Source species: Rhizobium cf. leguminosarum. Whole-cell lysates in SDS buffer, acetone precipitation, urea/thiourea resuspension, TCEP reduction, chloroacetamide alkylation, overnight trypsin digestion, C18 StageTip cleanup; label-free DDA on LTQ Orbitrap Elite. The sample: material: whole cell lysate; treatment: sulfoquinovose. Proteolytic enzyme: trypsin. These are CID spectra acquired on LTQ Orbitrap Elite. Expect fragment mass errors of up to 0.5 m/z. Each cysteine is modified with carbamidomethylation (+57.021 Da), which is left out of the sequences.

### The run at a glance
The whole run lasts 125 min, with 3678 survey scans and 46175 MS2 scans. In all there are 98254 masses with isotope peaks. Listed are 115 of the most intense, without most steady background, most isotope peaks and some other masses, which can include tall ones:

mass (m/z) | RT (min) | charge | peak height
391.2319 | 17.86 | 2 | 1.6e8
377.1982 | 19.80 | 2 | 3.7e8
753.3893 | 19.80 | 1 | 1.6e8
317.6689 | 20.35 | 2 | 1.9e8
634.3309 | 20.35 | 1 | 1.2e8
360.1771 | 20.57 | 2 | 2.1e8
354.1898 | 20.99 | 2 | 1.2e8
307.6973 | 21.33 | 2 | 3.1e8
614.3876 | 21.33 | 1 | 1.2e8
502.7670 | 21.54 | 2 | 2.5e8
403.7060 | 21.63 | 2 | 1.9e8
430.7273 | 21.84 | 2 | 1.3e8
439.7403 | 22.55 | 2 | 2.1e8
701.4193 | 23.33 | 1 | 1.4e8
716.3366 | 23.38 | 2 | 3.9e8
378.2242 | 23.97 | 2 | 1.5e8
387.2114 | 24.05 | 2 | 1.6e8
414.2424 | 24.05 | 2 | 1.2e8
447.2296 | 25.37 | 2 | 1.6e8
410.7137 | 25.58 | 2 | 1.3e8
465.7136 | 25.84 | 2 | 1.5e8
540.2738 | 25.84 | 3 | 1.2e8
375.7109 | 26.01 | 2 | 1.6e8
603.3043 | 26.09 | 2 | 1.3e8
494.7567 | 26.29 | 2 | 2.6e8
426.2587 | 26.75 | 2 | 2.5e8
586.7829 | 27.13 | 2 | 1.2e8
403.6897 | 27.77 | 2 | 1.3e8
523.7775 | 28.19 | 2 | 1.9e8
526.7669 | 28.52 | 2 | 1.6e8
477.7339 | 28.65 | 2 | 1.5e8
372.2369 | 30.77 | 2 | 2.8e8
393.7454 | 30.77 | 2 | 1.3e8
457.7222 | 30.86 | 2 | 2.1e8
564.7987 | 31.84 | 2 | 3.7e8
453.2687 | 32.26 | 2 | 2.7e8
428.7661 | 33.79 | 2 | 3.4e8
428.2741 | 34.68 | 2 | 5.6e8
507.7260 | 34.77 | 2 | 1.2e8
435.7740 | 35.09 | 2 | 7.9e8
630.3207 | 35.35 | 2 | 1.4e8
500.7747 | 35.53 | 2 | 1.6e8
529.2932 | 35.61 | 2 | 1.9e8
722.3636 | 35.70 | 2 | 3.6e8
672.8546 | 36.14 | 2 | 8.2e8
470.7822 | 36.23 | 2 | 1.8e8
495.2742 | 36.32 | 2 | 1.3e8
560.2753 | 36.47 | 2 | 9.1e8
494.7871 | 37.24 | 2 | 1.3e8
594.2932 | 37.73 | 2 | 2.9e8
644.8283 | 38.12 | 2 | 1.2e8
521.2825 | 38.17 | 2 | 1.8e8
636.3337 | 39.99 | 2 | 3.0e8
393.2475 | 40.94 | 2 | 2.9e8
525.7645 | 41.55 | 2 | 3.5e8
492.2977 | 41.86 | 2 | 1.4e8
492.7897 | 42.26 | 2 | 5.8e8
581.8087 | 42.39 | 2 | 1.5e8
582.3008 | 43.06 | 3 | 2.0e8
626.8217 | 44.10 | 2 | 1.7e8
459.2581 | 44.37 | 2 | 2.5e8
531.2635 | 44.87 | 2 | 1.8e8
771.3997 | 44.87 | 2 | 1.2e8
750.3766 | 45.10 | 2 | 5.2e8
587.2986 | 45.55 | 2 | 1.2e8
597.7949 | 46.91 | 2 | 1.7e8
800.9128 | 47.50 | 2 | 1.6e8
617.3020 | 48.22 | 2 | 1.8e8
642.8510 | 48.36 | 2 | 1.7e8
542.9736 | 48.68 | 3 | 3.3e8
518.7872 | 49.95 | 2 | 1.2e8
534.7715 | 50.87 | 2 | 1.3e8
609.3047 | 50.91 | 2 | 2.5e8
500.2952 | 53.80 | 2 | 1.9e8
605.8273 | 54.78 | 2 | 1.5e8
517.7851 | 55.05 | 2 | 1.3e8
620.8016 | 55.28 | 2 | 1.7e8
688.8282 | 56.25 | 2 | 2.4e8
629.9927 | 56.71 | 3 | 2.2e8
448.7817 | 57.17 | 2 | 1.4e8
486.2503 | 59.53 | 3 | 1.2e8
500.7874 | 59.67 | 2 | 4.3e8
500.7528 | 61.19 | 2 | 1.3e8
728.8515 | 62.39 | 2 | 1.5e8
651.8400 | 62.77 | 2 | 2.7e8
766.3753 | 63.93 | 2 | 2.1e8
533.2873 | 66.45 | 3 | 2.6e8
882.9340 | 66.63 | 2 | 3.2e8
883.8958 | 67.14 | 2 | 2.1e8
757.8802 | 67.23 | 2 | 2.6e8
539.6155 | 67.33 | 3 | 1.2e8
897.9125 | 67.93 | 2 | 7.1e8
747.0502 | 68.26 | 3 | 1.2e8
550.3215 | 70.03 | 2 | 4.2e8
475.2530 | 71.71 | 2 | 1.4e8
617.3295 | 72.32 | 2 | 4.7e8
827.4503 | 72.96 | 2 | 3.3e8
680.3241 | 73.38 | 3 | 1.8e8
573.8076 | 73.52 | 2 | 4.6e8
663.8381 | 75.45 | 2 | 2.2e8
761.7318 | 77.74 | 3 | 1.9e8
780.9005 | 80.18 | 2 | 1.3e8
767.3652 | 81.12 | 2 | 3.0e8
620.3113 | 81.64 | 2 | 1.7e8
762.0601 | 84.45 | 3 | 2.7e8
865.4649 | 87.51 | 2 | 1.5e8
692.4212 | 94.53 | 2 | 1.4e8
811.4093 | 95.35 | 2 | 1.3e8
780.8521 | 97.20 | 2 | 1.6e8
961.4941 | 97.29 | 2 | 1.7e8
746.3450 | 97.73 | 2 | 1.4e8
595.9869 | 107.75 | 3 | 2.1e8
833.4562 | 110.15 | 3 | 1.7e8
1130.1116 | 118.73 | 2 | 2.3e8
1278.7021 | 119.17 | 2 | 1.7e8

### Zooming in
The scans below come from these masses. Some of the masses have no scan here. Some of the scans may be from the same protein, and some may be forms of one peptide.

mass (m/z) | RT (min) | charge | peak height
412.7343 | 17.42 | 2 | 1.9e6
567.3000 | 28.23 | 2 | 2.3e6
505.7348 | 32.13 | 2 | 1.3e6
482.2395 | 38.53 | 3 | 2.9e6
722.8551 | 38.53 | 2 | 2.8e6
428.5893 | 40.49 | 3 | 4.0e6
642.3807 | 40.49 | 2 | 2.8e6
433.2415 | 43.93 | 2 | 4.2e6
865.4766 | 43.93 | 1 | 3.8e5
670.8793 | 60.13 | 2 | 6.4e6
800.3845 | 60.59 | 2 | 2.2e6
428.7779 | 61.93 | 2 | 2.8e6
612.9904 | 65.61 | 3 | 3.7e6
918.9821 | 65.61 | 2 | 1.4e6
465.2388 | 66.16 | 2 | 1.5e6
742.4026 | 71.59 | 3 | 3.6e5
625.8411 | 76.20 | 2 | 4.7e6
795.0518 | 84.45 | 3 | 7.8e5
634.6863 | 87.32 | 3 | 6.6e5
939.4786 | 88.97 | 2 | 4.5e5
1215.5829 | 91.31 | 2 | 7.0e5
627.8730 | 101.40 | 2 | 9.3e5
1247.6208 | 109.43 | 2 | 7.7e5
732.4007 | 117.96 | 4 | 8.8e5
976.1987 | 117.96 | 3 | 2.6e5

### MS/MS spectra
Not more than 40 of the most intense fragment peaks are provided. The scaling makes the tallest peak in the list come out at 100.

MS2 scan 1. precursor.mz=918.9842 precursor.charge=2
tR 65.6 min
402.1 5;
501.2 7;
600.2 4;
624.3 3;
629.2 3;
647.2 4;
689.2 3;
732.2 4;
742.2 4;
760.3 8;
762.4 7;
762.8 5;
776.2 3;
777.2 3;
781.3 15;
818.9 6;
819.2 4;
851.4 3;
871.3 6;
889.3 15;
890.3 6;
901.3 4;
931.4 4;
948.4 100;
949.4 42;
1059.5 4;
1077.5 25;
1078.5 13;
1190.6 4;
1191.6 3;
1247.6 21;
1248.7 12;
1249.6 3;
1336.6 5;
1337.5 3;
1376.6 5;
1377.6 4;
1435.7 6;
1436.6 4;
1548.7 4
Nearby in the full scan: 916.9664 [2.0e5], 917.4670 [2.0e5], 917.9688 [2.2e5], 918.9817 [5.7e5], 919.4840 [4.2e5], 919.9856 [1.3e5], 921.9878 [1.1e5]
Top hit: AEIFEGLEPGGHVVLNR [near certain]
Protein: UDP-N-acetylmuramoyl-tripeptide--D-alanyl-D-alanine ligase (murF, A0A7Y2R5X7, Rhizobium laguerreae)
Assigned peaks: 402.1 y3, 501.2 y4, 600.2 y5, 624.3 y12++, 629.2 b6-H2O, 647.2 b6, 732.2 a7, 742.2 b7-H2O, 760.3 b7, 762.4 y14++, 818.9 y15++, 851.4 y8, 871.3 b8-H2O, 889.3 b8, 890.3 b8 M+1, 931.4 y9-NH3, 948.4 y9, 949.4 y9 M+1, 1059.5 y10-H2O, 1077.5 y10, 1078.5 y10 M+1, 1190.6 y11, 1191.6 y11 M+1, 1247.6 y12, 1248.7 y12 M+1, 1336.6 b13, 1337.5 b13 M+1, 1376.6 y13, 1377.6 y13 M+1, 1435.7 b14, 1436.6 b14 M+1, 1548.7 b15

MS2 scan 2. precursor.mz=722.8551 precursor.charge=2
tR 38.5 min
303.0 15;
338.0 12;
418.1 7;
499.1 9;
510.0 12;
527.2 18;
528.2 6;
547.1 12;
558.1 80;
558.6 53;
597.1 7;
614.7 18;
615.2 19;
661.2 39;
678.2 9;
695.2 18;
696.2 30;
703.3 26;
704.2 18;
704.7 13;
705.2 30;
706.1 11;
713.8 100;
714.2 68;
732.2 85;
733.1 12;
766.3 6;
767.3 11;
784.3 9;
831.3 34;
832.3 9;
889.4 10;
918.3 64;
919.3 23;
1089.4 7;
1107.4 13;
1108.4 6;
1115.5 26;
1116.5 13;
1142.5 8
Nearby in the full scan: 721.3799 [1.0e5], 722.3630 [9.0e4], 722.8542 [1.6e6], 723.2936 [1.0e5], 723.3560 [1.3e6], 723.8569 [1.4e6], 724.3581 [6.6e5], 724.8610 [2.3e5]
Top hit: ESLPESVHVEYR [near certain]
Protein: UDP-N-acetylmuramoyl-tripeptide--D-alanyl-D-alanine ligase (murF, A0A7Y2R5X7, Rhizobium laguerreae)
Assigned peaks: 338.0 y2, 510.0 y8++, 558.1 y9++, 614.7 y10++, 703.3 y5, 713.8 prec-H2O++, 784.3 y6-H2O, 889.4 y7, 1089.4 b10-H2O, 1107.4 b10, 1108.4 b10 M+1, 1115.5 y9, 1116.5 y9 M+1

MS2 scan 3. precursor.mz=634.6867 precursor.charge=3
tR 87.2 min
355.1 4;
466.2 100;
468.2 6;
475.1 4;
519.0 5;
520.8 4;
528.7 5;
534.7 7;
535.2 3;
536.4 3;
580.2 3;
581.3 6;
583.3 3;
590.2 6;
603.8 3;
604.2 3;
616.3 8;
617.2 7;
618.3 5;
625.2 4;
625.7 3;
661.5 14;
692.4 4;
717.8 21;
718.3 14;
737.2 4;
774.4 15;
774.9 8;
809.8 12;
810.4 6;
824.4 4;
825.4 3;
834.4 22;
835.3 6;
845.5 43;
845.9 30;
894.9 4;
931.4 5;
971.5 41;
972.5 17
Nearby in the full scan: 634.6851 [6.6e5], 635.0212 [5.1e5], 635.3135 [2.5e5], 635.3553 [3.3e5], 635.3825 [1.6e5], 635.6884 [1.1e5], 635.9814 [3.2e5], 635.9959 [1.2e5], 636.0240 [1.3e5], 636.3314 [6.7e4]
Top hit: IVAALLDKFPPFADTQR [near certain]
Protein: UDP-N-acetylmuramoyl-tripeptide--D-alanyl-D-alanine ligase (murF, A0A7Y2R5X7, Rhizobium laguerreae)
Assigned peaks: 355.1 b4, 466.2 y8++, 468.2 b5, 519.0 y4, 581.3 b6, 583.3 b11++, 590.2 y5, 603.8 y10++, 661.5 y11++, 692.4 b13++, 717.8 y12++, 737.2 y6, 774.4 y13++, 809.8 y14++, 824.4 b8, 834.4 y7, 835.3 y7 M+1, 845.5 y15++, 894.9 y16++, 931.4 y8, 971.5 b9, 972.5 b9 M+1

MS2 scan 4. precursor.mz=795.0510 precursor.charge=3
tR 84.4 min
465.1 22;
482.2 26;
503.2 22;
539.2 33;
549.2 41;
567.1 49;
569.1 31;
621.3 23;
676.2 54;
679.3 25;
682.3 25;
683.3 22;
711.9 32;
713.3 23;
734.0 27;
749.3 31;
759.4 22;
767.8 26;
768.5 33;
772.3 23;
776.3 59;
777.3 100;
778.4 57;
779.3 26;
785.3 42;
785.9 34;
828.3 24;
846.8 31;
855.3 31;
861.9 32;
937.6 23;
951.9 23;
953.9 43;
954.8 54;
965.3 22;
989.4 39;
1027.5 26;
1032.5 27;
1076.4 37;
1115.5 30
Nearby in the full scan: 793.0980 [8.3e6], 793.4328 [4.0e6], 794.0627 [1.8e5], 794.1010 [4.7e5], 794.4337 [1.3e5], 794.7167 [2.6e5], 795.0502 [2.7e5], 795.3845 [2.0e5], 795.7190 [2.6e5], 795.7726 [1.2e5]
Top hit: unknown

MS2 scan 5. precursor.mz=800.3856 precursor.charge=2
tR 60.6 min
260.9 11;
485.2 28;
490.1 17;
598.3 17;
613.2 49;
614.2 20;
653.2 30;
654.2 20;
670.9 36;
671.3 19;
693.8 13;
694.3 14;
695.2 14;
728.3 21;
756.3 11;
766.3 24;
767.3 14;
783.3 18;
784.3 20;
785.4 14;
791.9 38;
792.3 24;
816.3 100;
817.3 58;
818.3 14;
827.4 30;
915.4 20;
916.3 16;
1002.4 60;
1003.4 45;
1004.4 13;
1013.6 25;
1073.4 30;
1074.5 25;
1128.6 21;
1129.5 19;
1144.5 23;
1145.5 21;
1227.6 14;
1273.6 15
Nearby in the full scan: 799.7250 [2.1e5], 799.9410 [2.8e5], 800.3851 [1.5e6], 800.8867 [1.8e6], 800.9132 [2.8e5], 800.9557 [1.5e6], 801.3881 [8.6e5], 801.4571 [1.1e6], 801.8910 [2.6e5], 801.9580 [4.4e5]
Top hit: VNLEAASVYYDEAR [near certain]
Protein: AMP nucleosidase (HLI17_08845, A0A7Y2R364, Rhizobium laguerreae)
Assigned peaks: 490.1 y4, 598.3 b6, 653.2 y5, 694.3 y12++, 766.3 b8-H2O, 767.3 b8-H2O M+1, 784.3 b8, 792.3 prec-NH3++, 816.3 y6, 817.3 y6 M+1, 915.4 y7, 1002.4 y8, 1003.4 y8 M+1, 1073.4 y9, 1074.5 y9 M+1, 1144.5 y10, 1145.5 y10 M+1, 1273.6 y11

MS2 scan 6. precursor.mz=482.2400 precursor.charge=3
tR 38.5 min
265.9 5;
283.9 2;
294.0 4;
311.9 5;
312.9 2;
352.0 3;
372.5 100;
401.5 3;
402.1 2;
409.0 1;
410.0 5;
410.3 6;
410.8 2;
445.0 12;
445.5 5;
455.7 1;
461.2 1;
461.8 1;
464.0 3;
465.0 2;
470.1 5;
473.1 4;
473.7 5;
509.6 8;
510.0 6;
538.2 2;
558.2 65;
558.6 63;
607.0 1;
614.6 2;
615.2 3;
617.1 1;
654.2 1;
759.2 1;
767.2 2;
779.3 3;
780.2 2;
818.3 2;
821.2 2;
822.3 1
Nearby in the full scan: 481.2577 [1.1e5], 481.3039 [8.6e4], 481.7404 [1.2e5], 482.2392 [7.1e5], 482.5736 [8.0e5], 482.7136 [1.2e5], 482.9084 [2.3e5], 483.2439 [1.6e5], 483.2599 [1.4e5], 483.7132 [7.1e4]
Top hit: ESLPESVHVEYR [near certain]
Protein: UDP-N-acetylmuramoyl-tripeptide--D-alanyl-D-alanine ligase (murF, A0A7Y2R5X7, Rhizobium laguerreae)
Assigned peaks: 283.9 y4++, 372.5 y9+++, 445.0 y7++, 509.6 y8++, 558.2 y9++

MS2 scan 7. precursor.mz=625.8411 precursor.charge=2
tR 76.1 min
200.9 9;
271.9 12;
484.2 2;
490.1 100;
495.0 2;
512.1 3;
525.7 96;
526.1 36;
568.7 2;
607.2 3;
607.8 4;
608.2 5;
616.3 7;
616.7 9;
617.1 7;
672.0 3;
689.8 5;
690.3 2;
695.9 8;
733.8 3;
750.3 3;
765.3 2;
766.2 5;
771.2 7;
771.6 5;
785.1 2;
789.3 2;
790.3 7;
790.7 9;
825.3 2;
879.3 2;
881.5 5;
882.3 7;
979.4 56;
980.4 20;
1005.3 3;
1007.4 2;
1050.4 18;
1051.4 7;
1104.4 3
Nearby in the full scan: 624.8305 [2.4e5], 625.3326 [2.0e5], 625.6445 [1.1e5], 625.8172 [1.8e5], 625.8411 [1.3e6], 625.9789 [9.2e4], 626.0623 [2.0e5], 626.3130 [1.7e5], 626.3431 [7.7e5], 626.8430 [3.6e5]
Top hit: SIAPGEAFFAIK [near certain]
Protein: UDP-N-acetylmuramoyl-tripeptide--D-alanyl-D-alanine ligase (murF, A0A7Y2R5X7, Rhizobium laguerreae)
Assigned peaks: 200.9 b2, 271.9 b3, 490.1 y9++, 525.7 y10++, 607.2 y5-H2O, 616.7 prec-H2O++, 825.3 y7, 882.3 y8, 979.4 y9, 980.4 y9 M+1, 1050.4 y10, 1051.4 y10 M+1, 1104.4 b11

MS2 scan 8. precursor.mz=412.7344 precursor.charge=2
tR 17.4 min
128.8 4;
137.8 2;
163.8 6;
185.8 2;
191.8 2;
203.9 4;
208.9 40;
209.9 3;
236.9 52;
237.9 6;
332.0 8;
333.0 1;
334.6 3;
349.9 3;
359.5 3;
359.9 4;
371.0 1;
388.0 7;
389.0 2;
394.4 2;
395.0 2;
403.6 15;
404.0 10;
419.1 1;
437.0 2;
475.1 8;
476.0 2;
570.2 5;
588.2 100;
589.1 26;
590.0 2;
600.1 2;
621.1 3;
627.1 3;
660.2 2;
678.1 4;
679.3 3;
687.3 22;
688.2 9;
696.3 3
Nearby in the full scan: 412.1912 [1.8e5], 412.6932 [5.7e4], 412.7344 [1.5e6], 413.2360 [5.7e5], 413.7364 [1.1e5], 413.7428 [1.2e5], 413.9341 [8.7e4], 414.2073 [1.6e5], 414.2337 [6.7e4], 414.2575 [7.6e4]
Top hit: HVLSPSGK [near certain]
Protein: UDP-N-acetylmuramoyl-tripeptide--D-alanyl-D-alanine ligase (murF, A0A7Y2R5X7, Rhizobium laguerreae)
Assigned peaks: 128.8 y1-H2O, 203.9 y2, 208.9 a2, 236.9 b2, 332.0 b3-H2O, 349.9 b3, 388.0 y4, 389.0 y4 M+1, 403.6 prec-H2O++, 437.0 b4, 475.1 y5, 476.0 y5 M+1, 570.2 y6-H2O, 588.2 y6, 589.1 y6 M+1, 621.1 b6, 660.2 b7-H2O, 678.1 b7, 687.3 y7, 688.2 y7 M+1

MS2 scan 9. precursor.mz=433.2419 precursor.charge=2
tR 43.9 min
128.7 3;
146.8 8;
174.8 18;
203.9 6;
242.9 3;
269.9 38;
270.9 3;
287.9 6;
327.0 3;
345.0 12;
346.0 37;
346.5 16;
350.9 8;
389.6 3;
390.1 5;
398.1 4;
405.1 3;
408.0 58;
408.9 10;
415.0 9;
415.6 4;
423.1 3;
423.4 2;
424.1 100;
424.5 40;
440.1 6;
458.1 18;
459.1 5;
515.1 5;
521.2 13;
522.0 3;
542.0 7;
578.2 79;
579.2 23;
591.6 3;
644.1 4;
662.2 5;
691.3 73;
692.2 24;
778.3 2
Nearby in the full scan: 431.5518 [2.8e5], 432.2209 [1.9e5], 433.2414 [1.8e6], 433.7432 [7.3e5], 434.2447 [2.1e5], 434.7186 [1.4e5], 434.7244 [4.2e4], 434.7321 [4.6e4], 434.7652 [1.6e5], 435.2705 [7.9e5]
Top hit: SSLGIGFGK [near certain]
Protein: UDP-N-acetylmuramoyl-tripeptide--D-alanyl-D-alanine ligase (murF, A0A7Y2R5X7, Rhizobium laguerreae)
Assigned peaks: 146.8 a2 or y1, 174.8 b2, 203.9 y2, 269.9 b3-H2O, 287.9 b3, 327.0 b4-H2O, 345.0 b4, 346.0 y7++, 350.9 y3, 389.6 y8++, 408.0 y4, 408.9 y4 M+1, 424.1 prec-H2O++, 440.1 b5-H2O, 458.1 b5, 459.1 b5 M+1, 515.1 b6, 521.2 y5, 578.2 y6, 579.2 y6 M+1, 644.1 b7-H2O, 662.2 b7, 691.3 y7, 692.2 y7 M+1, 778.3 y8

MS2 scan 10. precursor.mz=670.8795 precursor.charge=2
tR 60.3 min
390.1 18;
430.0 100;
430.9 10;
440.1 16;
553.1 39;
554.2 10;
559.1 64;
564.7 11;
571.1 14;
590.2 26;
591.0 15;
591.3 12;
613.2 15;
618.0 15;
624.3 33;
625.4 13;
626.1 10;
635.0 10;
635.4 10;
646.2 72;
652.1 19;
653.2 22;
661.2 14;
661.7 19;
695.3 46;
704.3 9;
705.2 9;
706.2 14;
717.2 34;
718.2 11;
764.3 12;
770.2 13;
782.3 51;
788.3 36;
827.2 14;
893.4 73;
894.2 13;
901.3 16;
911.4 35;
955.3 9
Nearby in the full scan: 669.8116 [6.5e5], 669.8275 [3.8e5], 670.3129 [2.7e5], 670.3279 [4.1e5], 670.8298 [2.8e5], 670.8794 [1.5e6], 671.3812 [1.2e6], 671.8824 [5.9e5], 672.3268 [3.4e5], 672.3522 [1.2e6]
Top hit: AAIALLAASEPTGR [near certain]
Protein: UDP-N-acetylmuramoyl-tripeptide--D-alanyl-D-alanine ligase (murF, A0A7Y2R5X7, Rhizobium laguerreae)
Assigned peaks: 430.0 y4, 430.9 y4 M+1, 440.1 b5, 553.1 b6, 554.2 b6 M+1, 559.1 y5, 624.3 b7, 625.4 b7 M+1, 635.4 y13++, 646.2 y6, 661.7 prec-H2O++, 695.3 b8, 717.2 y7, 718.2 y7 M+1, 764.3 b9-H2O, 770.2 y8-H2O, 782.3 b9, 788.3 y8, 893.4 b10-H2O, 894.2 b10-H2O M+1, 901.3 y9, 911.4 b10

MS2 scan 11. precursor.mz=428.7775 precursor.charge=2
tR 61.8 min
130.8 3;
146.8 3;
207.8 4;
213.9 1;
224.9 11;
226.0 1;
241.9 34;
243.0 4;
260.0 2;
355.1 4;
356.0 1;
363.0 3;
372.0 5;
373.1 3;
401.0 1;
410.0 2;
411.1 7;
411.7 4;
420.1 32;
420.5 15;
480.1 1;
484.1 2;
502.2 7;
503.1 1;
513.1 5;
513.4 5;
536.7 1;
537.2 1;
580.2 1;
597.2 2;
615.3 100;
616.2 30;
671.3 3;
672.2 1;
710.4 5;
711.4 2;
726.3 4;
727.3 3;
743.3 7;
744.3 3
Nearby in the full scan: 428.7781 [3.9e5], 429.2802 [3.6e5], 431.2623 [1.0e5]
Top hit: LQLELLK [near certain]
Protein: AMP nucleosidase (HLI17_08845, A0A7Y2R364, Rhizobium laguerreae)
Assigned peaks: 146.8 y1, 224.9 b2-NH3, 241.9 b2, 372.0 y6++, 373.1 y3, 420.5 prec-NH3++, 502.2 y4, 503.1 y4 M+1, 597.2 b5, 615.3 y5, 616.2 y5 M+1, 710.4 b6, 711.4 b6 M+1, 726.3 y6-NH3, 743.3 y6, 744.3 y6 M+1

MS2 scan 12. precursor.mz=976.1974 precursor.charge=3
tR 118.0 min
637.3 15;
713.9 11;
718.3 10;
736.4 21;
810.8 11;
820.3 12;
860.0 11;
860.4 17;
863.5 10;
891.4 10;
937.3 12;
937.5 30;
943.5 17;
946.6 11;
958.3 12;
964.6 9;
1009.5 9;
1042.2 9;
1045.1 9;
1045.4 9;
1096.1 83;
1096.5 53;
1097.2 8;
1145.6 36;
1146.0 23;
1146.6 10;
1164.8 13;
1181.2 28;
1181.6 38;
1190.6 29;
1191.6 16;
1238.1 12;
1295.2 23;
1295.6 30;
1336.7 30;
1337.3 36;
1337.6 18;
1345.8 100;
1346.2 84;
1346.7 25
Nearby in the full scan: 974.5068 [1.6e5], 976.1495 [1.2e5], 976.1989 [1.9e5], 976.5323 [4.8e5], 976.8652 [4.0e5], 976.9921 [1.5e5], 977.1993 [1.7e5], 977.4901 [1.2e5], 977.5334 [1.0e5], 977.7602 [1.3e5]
Top hit: VHTDLAVPLLAAGIEHVWLAGAEMATLK [very likely]
Protein: UDP-N-acetylmuramoyl-tripeptide--D-alanyl-D-alanine ligase (murF, A0A7Y2R5X7, Rhizobium laguerreae)
Assigned peaks: 637.3 b6, 713.9 y13++, 718.3 b7-H2O, 736.4 b7, 820.3 y8, 860.0 b17-H2O++, 863.5 y16++, 891.4 y9, 943.5 y27+++, 946.6 b9, 1009.5 b19-H2O++, 1045.1 b20-H2O++, 1096.1 y21++, 1145.6 y22++, 1181.6 y23++, 1190.6 y11, 1191.6 y11 M+1, 1238.1 y24++, 1295.6 y25++, 1345.8 y26++

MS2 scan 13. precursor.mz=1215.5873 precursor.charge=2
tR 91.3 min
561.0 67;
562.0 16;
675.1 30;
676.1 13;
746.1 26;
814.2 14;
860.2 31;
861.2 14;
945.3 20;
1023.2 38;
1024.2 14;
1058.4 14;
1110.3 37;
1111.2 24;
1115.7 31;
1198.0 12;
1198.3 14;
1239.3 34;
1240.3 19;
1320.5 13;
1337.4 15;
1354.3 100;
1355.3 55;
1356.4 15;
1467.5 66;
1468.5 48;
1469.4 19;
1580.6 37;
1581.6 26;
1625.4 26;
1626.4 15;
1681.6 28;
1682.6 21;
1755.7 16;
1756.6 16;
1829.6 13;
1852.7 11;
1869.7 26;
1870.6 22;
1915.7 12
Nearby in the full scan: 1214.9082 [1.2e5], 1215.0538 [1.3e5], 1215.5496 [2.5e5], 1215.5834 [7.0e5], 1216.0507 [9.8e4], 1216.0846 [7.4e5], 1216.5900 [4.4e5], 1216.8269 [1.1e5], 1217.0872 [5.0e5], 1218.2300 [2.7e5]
Top hit: LSIGSGSFTLIDESYNANPASMR [near certain]
Protein: a variant or close relative of UDP-N-acetylmuramoyl-tripeptide--D-alanyl-D-alanine ligase (murF, A0A7Y2R5X7, Rhizobium laguerreae)
Assigned peaks: 561.0 y5, 562.0 y5 M+1, 675.1 y6, 676.1 y6 M+1, 746.1 y7, 860.2 y8, 861.2 y8 M+1, 945.3 b10-H2O, 1023.2 y9, 1024.2 y9 M+1, 1058.4 b11-H2O, 1110.3 y10, 1111.2 y10 M+1, 1115.7 y21++, 1239.3 y11, 1240.3 y11 M+1, 1320.5 b13, 1337.4 y12-NH3, 1354.3 y12, 1355.3 y12 M+1, 1467.5 y13, 1468.5 y13 M+1, 1580.6 y14, 1581.6 y14 M+1, 1681.6 y15, 1682.6 y15 M+1, 1755.7 b17, 1756.6 b17 M+1, 1852.7 b18-NH3, 1869.7 b18, 1870.6 b18 M+1, 1915.7 y17

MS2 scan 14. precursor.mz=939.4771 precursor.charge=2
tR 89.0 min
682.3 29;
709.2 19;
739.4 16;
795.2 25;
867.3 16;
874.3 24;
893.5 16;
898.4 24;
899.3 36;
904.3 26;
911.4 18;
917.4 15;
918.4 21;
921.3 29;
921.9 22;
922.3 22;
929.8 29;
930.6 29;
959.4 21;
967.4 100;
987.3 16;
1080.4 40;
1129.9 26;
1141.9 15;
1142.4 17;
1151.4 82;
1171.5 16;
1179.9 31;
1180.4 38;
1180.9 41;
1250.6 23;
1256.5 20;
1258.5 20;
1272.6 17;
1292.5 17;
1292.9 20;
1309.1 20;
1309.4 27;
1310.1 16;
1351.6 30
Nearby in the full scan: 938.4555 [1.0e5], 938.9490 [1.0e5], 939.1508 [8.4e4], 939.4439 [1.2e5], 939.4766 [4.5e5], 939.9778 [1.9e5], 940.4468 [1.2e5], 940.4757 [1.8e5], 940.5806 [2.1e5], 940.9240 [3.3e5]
Top hit: LAGGDLTVAIGDIGEDYAK [very likely]
Protein: Methyl-accepting chemotaxis protein (GGE66_003468, A0A7W9ZVN3, Rhizobium leguminosarum)
Assigned peaks: 682.3 y6, 709.2 b8-H2O, 795.2 y7, 893.5 b10-H2O, 911.4 b10, 967.4 y9, 1080.4 y10, 1151.4 y11, 1250.6 y12, 1351.6 y13

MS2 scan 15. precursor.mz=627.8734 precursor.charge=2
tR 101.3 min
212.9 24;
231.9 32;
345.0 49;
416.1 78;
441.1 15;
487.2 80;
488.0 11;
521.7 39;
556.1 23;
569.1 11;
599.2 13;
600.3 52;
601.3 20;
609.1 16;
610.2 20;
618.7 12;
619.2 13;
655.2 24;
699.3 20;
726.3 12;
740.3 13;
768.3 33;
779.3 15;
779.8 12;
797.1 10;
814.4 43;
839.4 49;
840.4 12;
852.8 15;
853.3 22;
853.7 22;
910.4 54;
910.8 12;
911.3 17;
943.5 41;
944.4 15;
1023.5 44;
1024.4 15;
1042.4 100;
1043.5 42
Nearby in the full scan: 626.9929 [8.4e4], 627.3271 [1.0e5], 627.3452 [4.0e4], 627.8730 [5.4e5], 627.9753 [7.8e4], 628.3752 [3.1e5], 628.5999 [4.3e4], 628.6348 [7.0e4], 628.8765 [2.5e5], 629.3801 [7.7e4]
Top hit: IVVEDVLAALGR [near certain]
Protein: UDP-N-acetylmuramoyl-tripeptide--D-alanyl-D-alanine ligase (murF, A0A7Y2R5X7, Rhizobium laguerreae)
Assigned peaks: 212.9 b2, 231.9 y2, 345.0 y3, 416.1 y4, 441.1 b4, 487.2 y5, 488.0 y5 M+1, 521.7 y10++, 556.1 b5, 600.3 y6, 601.3 y6 M+1, 618.7 prec-H2O++, 655.2 b6, 699.3 y7, 768.3 b7, 814.4 y8, 839.4 b8, 840.4 b8 M+1, 910.4 b9, 943.5 y9, 944.4 y9 M+1, 1023.5 b10, 1042.4 y10, 1043.5 y10 M+1

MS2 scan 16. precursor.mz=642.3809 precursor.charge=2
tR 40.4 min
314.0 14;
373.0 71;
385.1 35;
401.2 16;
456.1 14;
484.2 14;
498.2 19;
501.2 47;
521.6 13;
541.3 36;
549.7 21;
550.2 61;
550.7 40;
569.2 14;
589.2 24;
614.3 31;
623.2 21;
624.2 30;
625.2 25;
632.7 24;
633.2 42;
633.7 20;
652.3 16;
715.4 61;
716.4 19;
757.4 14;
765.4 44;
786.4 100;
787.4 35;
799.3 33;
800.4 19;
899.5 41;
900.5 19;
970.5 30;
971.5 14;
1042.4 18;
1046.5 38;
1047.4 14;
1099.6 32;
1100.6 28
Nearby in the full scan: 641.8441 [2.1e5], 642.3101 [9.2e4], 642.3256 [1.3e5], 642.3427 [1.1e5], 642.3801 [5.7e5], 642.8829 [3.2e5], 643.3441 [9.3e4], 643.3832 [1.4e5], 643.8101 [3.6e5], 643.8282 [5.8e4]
Top hit: AIEALATLKPEK [near certain]
Protein: UDP-N-acetylmuramoyl-tripeptide--D-alanyl-D-alanine ligase (murF, A0A7Y2R5X7, Rhizobium laguerreae)
Assigned peaks: 314.0 b3, 373.0 y3, 385.1 b4, 484.2 y4-NH3, 498.2 b5, 501.2 y4, 550.2 y10++, 569.2 b6, 614.3 y5, 633.2 prec-H2O++, 652.3 b7-H2O, 715.4 y6, 716.4 y6 M+1, 765.4 b8-H2O, 786.4 y7, 787.4 y7 M+1, 899.5 y8, 900.5 y8 M+1, 970.5 y9, 971.5 y9 M+1, 1099.6 y10, 1100.6 y10 M+1

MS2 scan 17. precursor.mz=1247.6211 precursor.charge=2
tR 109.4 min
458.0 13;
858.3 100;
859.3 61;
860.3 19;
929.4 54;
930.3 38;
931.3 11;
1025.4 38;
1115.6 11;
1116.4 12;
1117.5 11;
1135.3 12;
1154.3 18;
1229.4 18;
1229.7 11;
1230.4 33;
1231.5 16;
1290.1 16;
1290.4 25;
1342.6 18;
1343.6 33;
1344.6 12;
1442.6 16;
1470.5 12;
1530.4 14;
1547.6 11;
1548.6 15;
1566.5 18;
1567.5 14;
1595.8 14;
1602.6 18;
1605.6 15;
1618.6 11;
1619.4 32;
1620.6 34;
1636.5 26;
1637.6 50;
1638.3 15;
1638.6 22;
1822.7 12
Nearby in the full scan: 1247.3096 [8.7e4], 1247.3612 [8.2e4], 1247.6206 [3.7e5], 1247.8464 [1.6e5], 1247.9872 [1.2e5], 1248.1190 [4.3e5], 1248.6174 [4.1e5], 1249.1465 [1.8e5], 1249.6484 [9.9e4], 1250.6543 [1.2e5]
Top hit: ENTSELTDYVLNSVAPGDVLMVK [very likely]
Protein: a variant or close relative of UDP-N-acetylmuramoyl-tripeptide--D-alanyl-D-alanine ligase (murF, A0A7Y2R5X7, Rhizobium laguerreae)
Assigned peaks: 858.3 y8, 859.3 y8 M+1, 929.4 y9, 930.3 y9 M+1, 1025.4 a9, 1115.6 y11, 1135.3 b10-NH3, 1229.7 y12, 1342.6 y13, 1547.6 b14-H2O, 1548.6 b14-NH3, 1618.6 b15-H2O

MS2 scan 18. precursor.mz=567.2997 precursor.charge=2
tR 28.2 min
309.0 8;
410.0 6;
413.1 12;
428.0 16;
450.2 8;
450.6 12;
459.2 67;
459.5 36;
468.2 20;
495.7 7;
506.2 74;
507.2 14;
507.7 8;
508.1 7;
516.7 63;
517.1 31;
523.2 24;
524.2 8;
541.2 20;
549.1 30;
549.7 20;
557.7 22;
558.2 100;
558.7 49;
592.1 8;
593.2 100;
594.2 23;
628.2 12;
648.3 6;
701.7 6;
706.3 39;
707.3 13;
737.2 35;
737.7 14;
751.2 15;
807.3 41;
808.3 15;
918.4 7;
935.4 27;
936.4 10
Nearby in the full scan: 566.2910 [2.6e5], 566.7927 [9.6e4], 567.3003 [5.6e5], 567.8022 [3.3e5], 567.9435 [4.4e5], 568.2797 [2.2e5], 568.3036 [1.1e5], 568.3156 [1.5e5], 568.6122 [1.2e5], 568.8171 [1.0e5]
Top hit: TPQTLSPAYR [near certain]
Protein: AMP nucleosidase (HLI17_08845, A0A7Y2R364, Rhizobium laguerreae)
Assigned peaks: 309.0 b3-H2O, 410.0 b4-H2O, 428.0 b4, 468.2 y8++, 506.2 y4, 507.2 y4 M+1, 507.7 y9-H2O++, 516.7 y9++, 523.2 b5-H2O, 541.2 b5, 558.2 prec-H2O++, 593.2 y5, 594.2 y5 M+1, 628.2 b6, 706.3 y6, 807.3 y7, 808.3 y7 M+1, 918.4 y8-NH3, 935.4 y8, 936.4 y8 M+1

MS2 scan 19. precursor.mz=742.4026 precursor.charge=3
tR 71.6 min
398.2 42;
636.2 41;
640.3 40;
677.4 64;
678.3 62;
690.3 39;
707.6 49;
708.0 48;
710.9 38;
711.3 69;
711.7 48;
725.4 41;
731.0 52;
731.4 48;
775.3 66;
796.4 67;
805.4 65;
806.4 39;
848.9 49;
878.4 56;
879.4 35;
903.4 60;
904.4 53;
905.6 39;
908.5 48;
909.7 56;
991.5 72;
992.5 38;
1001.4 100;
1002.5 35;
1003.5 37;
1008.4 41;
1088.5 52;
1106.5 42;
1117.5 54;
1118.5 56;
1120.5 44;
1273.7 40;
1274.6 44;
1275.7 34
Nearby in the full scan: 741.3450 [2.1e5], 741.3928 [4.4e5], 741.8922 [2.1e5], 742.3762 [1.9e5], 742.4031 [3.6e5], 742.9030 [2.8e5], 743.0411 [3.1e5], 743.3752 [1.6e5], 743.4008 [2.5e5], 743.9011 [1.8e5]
Top hit: unassigned

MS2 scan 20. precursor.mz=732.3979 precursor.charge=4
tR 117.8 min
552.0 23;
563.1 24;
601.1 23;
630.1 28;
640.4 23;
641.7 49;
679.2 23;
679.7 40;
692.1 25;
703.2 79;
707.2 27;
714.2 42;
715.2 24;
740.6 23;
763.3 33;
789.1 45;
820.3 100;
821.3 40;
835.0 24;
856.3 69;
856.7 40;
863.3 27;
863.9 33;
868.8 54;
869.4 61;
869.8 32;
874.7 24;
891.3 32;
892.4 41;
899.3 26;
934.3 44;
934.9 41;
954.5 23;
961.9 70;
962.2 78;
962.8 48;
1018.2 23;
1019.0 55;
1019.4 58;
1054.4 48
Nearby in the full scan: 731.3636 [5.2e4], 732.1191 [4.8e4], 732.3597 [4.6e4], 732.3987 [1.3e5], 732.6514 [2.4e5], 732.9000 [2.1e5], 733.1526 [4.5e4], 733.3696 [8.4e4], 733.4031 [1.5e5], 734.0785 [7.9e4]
The same neutral mass as scan 12, in a different charge state and at about the same time. The peaks in common include scan 12's y8, y9 and y16++.
Top hit: VHTDLAVPLLAAGIEHVWLAGAEMATLK [near certain]
Protein: UDP-N-acetylmuramoyl-tripeptide--D-alanyl-D-alanine ligase (murF, A0A7Y2R5X7, Rhizobium laguerreae)
Assigned peaks: 563.1 y5, 630.1 b13++, 692.1 y6, 703.2 b20+++, 763.3 y7, 820.3 y8, 821.3 y8 M+1, 835.0 y15++, 863.3 y16++, 869.4 b17++, 891.3 y9, 899.3 y17++, 934.3 y18++, 962.2 b18++, 1019.0 b19++, 1054.4 b20++

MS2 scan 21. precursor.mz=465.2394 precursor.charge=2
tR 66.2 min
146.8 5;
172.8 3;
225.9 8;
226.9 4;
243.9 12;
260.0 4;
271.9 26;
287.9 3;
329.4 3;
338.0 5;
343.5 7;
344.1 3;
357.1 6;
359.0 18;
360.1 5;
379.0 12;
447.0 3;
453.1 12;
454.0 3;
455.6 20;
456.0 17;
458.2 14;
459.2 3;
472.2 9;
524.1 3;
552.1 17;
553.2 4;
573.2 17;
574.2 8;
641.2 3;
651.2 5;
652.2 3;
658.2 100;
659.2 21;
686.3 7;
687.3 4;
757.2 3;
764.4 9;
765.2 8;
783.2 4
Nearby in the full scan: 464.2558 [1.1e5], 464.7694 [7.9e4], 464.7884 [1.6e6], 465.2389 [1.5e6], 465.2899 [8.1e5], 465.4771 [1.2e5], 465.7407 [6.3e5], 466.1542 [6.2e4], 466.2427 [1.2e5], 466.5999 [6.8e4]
Top hit: DGVWDPLK [near certain]
Protein: AMP nucleosidase (HLI17_08845, A0A7Y2R364, Rhizobium laguerreae)
Assigned peaks: 146.8 y1, 172.8 b2, 243.9 a3, 260.0 y2, 271.9 b3, 357.1 y3, 379.0 y6++, 456.0 prec-H2O++, 458.2 b4, 459.2 b4 M+1, 472.2 y4, 573.2 b5, 574.2 b5 M+1, 641.2 y5-NH3, 658.2 y5, 659.2 y5 M+1, 757.2 y6, 783.2 b7

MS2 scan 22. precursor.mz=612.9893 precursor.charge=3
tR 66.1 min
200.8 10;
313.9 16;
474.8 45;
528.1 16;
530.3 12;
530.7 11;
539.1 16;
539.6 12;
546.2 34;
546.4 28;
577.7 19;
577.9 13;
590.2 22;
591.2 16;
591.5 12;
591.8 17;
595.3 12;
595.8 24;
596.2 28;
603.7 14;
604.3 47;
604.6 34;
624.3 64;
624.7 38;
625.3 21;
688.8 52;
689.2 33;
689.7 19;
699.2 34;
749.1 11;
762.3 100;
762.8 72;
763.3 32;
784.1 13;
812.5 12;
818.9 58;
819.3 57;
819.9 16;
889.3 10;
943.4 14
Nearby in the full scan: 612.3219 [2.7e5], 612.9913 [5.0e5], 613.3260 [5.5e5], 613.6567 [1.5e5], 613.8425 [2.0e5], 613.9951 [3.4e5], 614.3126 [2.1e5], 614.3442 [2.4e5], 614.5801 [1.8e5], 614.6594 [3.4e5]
Same neutral mass as scan 1, in a different charge state and at about the same time. Recurring here: that scan's b8, y12++, y14++ and y15++.
Top hit: AEIFEGLEPGGHVVLNR [very likely]
Protein: UDP-N-acetylmuramoyl-tripeptide--D-alanyl-D-alanine ligase (murF, A0A7Y2R5X7, Rhizobium laguerreae)
Assigned peaks: 474.8 y9++, 539.1 y10++, 546.4 y15+++, 590.2 b5, 596.2 y11++, 624.3 y12++, 688.8 y13++, 762.3 y14++, 818.9 y15++, 889.3 b8

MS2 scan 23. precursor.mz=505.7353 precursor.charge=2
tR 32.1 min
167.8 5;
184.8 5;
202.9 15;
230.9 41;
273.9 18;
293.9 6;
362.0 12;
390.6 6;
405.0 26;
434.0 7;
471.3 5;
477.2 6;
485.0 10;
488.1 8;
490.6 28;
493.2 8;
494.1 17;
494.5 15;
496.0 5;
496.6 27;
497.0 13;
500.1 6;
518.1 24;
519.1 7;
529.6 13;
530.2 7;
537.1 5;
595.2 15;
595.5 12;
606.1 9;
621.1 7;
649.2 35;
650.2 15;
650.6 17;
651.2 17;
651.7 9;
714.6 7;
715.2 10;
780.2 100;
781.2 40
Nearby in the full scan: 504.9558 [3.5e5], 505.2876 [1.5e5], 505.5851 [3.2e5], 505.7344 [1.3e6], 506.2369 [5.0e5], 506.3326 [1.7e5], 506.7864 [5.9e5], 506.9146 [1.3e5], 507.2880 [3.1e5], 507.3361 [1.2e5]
Top hit: TEMMLTER [near certain]
Protein: AMP nucleosidase (HLI17_08845, A0A7Y2R364, Rhizobium laguerreae)
Assigned peaks: 202.9 a2, 230.9 b2, 362.0 b3, 390.6 y6++, 405.0 y3, 493.2 b4, 496.6 prec-H2O++, 500.1 y4-H2O, 518.1 y4, 519.1 y4 M+1, 606.1 b5, 649.2 y5, 650.2 y5 M+1, 780.2 y6, 781.2 y6 M+1

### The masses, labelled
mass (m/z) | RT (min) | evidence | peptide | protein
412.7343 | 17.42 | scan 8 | HVLSPSGK | murF
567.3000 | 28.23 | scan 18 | TPQTLSPAYR | AMP nucleosidase (A0A7Y2R364)
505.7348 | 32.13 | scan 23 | TEMMLTER | AMP nucleosidase (A0A7Y2R364)
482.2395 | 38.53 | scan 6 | ESLPESVHVEYR | murF
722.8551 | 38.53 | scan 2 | ESLPESVHVEYR | murF
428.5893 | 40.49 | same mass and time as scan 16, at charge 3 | AIEALATLKPEK | murF
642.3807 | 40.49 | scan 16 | AIEALATLKPEK | murF
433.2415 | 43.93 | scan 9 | SSLGIGFGK | murF
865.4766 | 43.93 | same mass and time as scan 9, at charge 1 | SSLGIGFGK | murF
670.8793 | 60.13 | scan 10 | AAIALLAASEPTGR | murF
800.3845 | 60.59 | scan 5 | VNLEAASVYYDEAR | AMP nucleosidase (A0A7Y2R364)
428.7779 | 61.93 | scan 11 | LQLELLK | AMP nucleosidase (A0A7Y2R364)
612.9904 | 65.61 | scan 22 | AEIFEGLEPGGHVVLNR | murF
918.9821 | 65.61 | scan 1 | AEIFEGLEPGGHVVLNR | murF
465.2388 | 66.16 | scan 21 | DGVWDPLK | AMP nucleosidase (A0A7Y2R364)
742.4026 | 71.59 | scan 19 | unknown | -
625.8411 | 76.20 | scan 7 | SIAPGEAFFAIK | murF
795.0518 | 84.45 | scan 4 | unknown | -
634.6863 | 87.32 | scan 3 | IVAALLDKFPPFADTQR | murF
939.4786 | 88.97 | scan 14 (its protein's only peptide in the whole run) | LAGGDLTVAIGDIGEDYAK | Methyl-accepting chemotaxis protein (A0A7W9ZVN3) (rests on one peptide)
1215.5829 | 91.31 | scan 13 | LSIGSGSFTLIDESYNANPASMR | a variant or close relative of murF
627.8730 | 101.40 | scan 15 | IVVEDVLAALGR | murF
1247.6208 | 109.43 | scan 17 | ENTSELTDYVLNSVAPGDVLMVK | a variant or close relative of murF
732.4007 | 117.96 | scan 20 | VHTDLAVPLLAAGIEHVWLAGAEMATLK | murF
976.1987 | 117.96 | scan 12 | VHTDLAVPLLAAGIEHVWLAGAEMATLK | murF

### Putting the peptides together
- Scans 1, 2, 3, 6, 7, 8, 9, 10, 12, 13, 15, 16, 17, 20 and 22: 12 peptides of UDP-N-acetylmuramoyl-tripeptide--D-alanyl-D-alanine ligase (murF, A0A7Y2R5X7, Rhizobium laguerreae) or of its close relatives.
- Scans 5, 11, 18, 21 and 23: 5 peptides of AMP nucleosidase (HLI17_08845, A0A7Y2R364, Rhizobium laguerreae). These scans cover residues 13-20, 35-44, 63-77 and 108-121 of its 288 residues.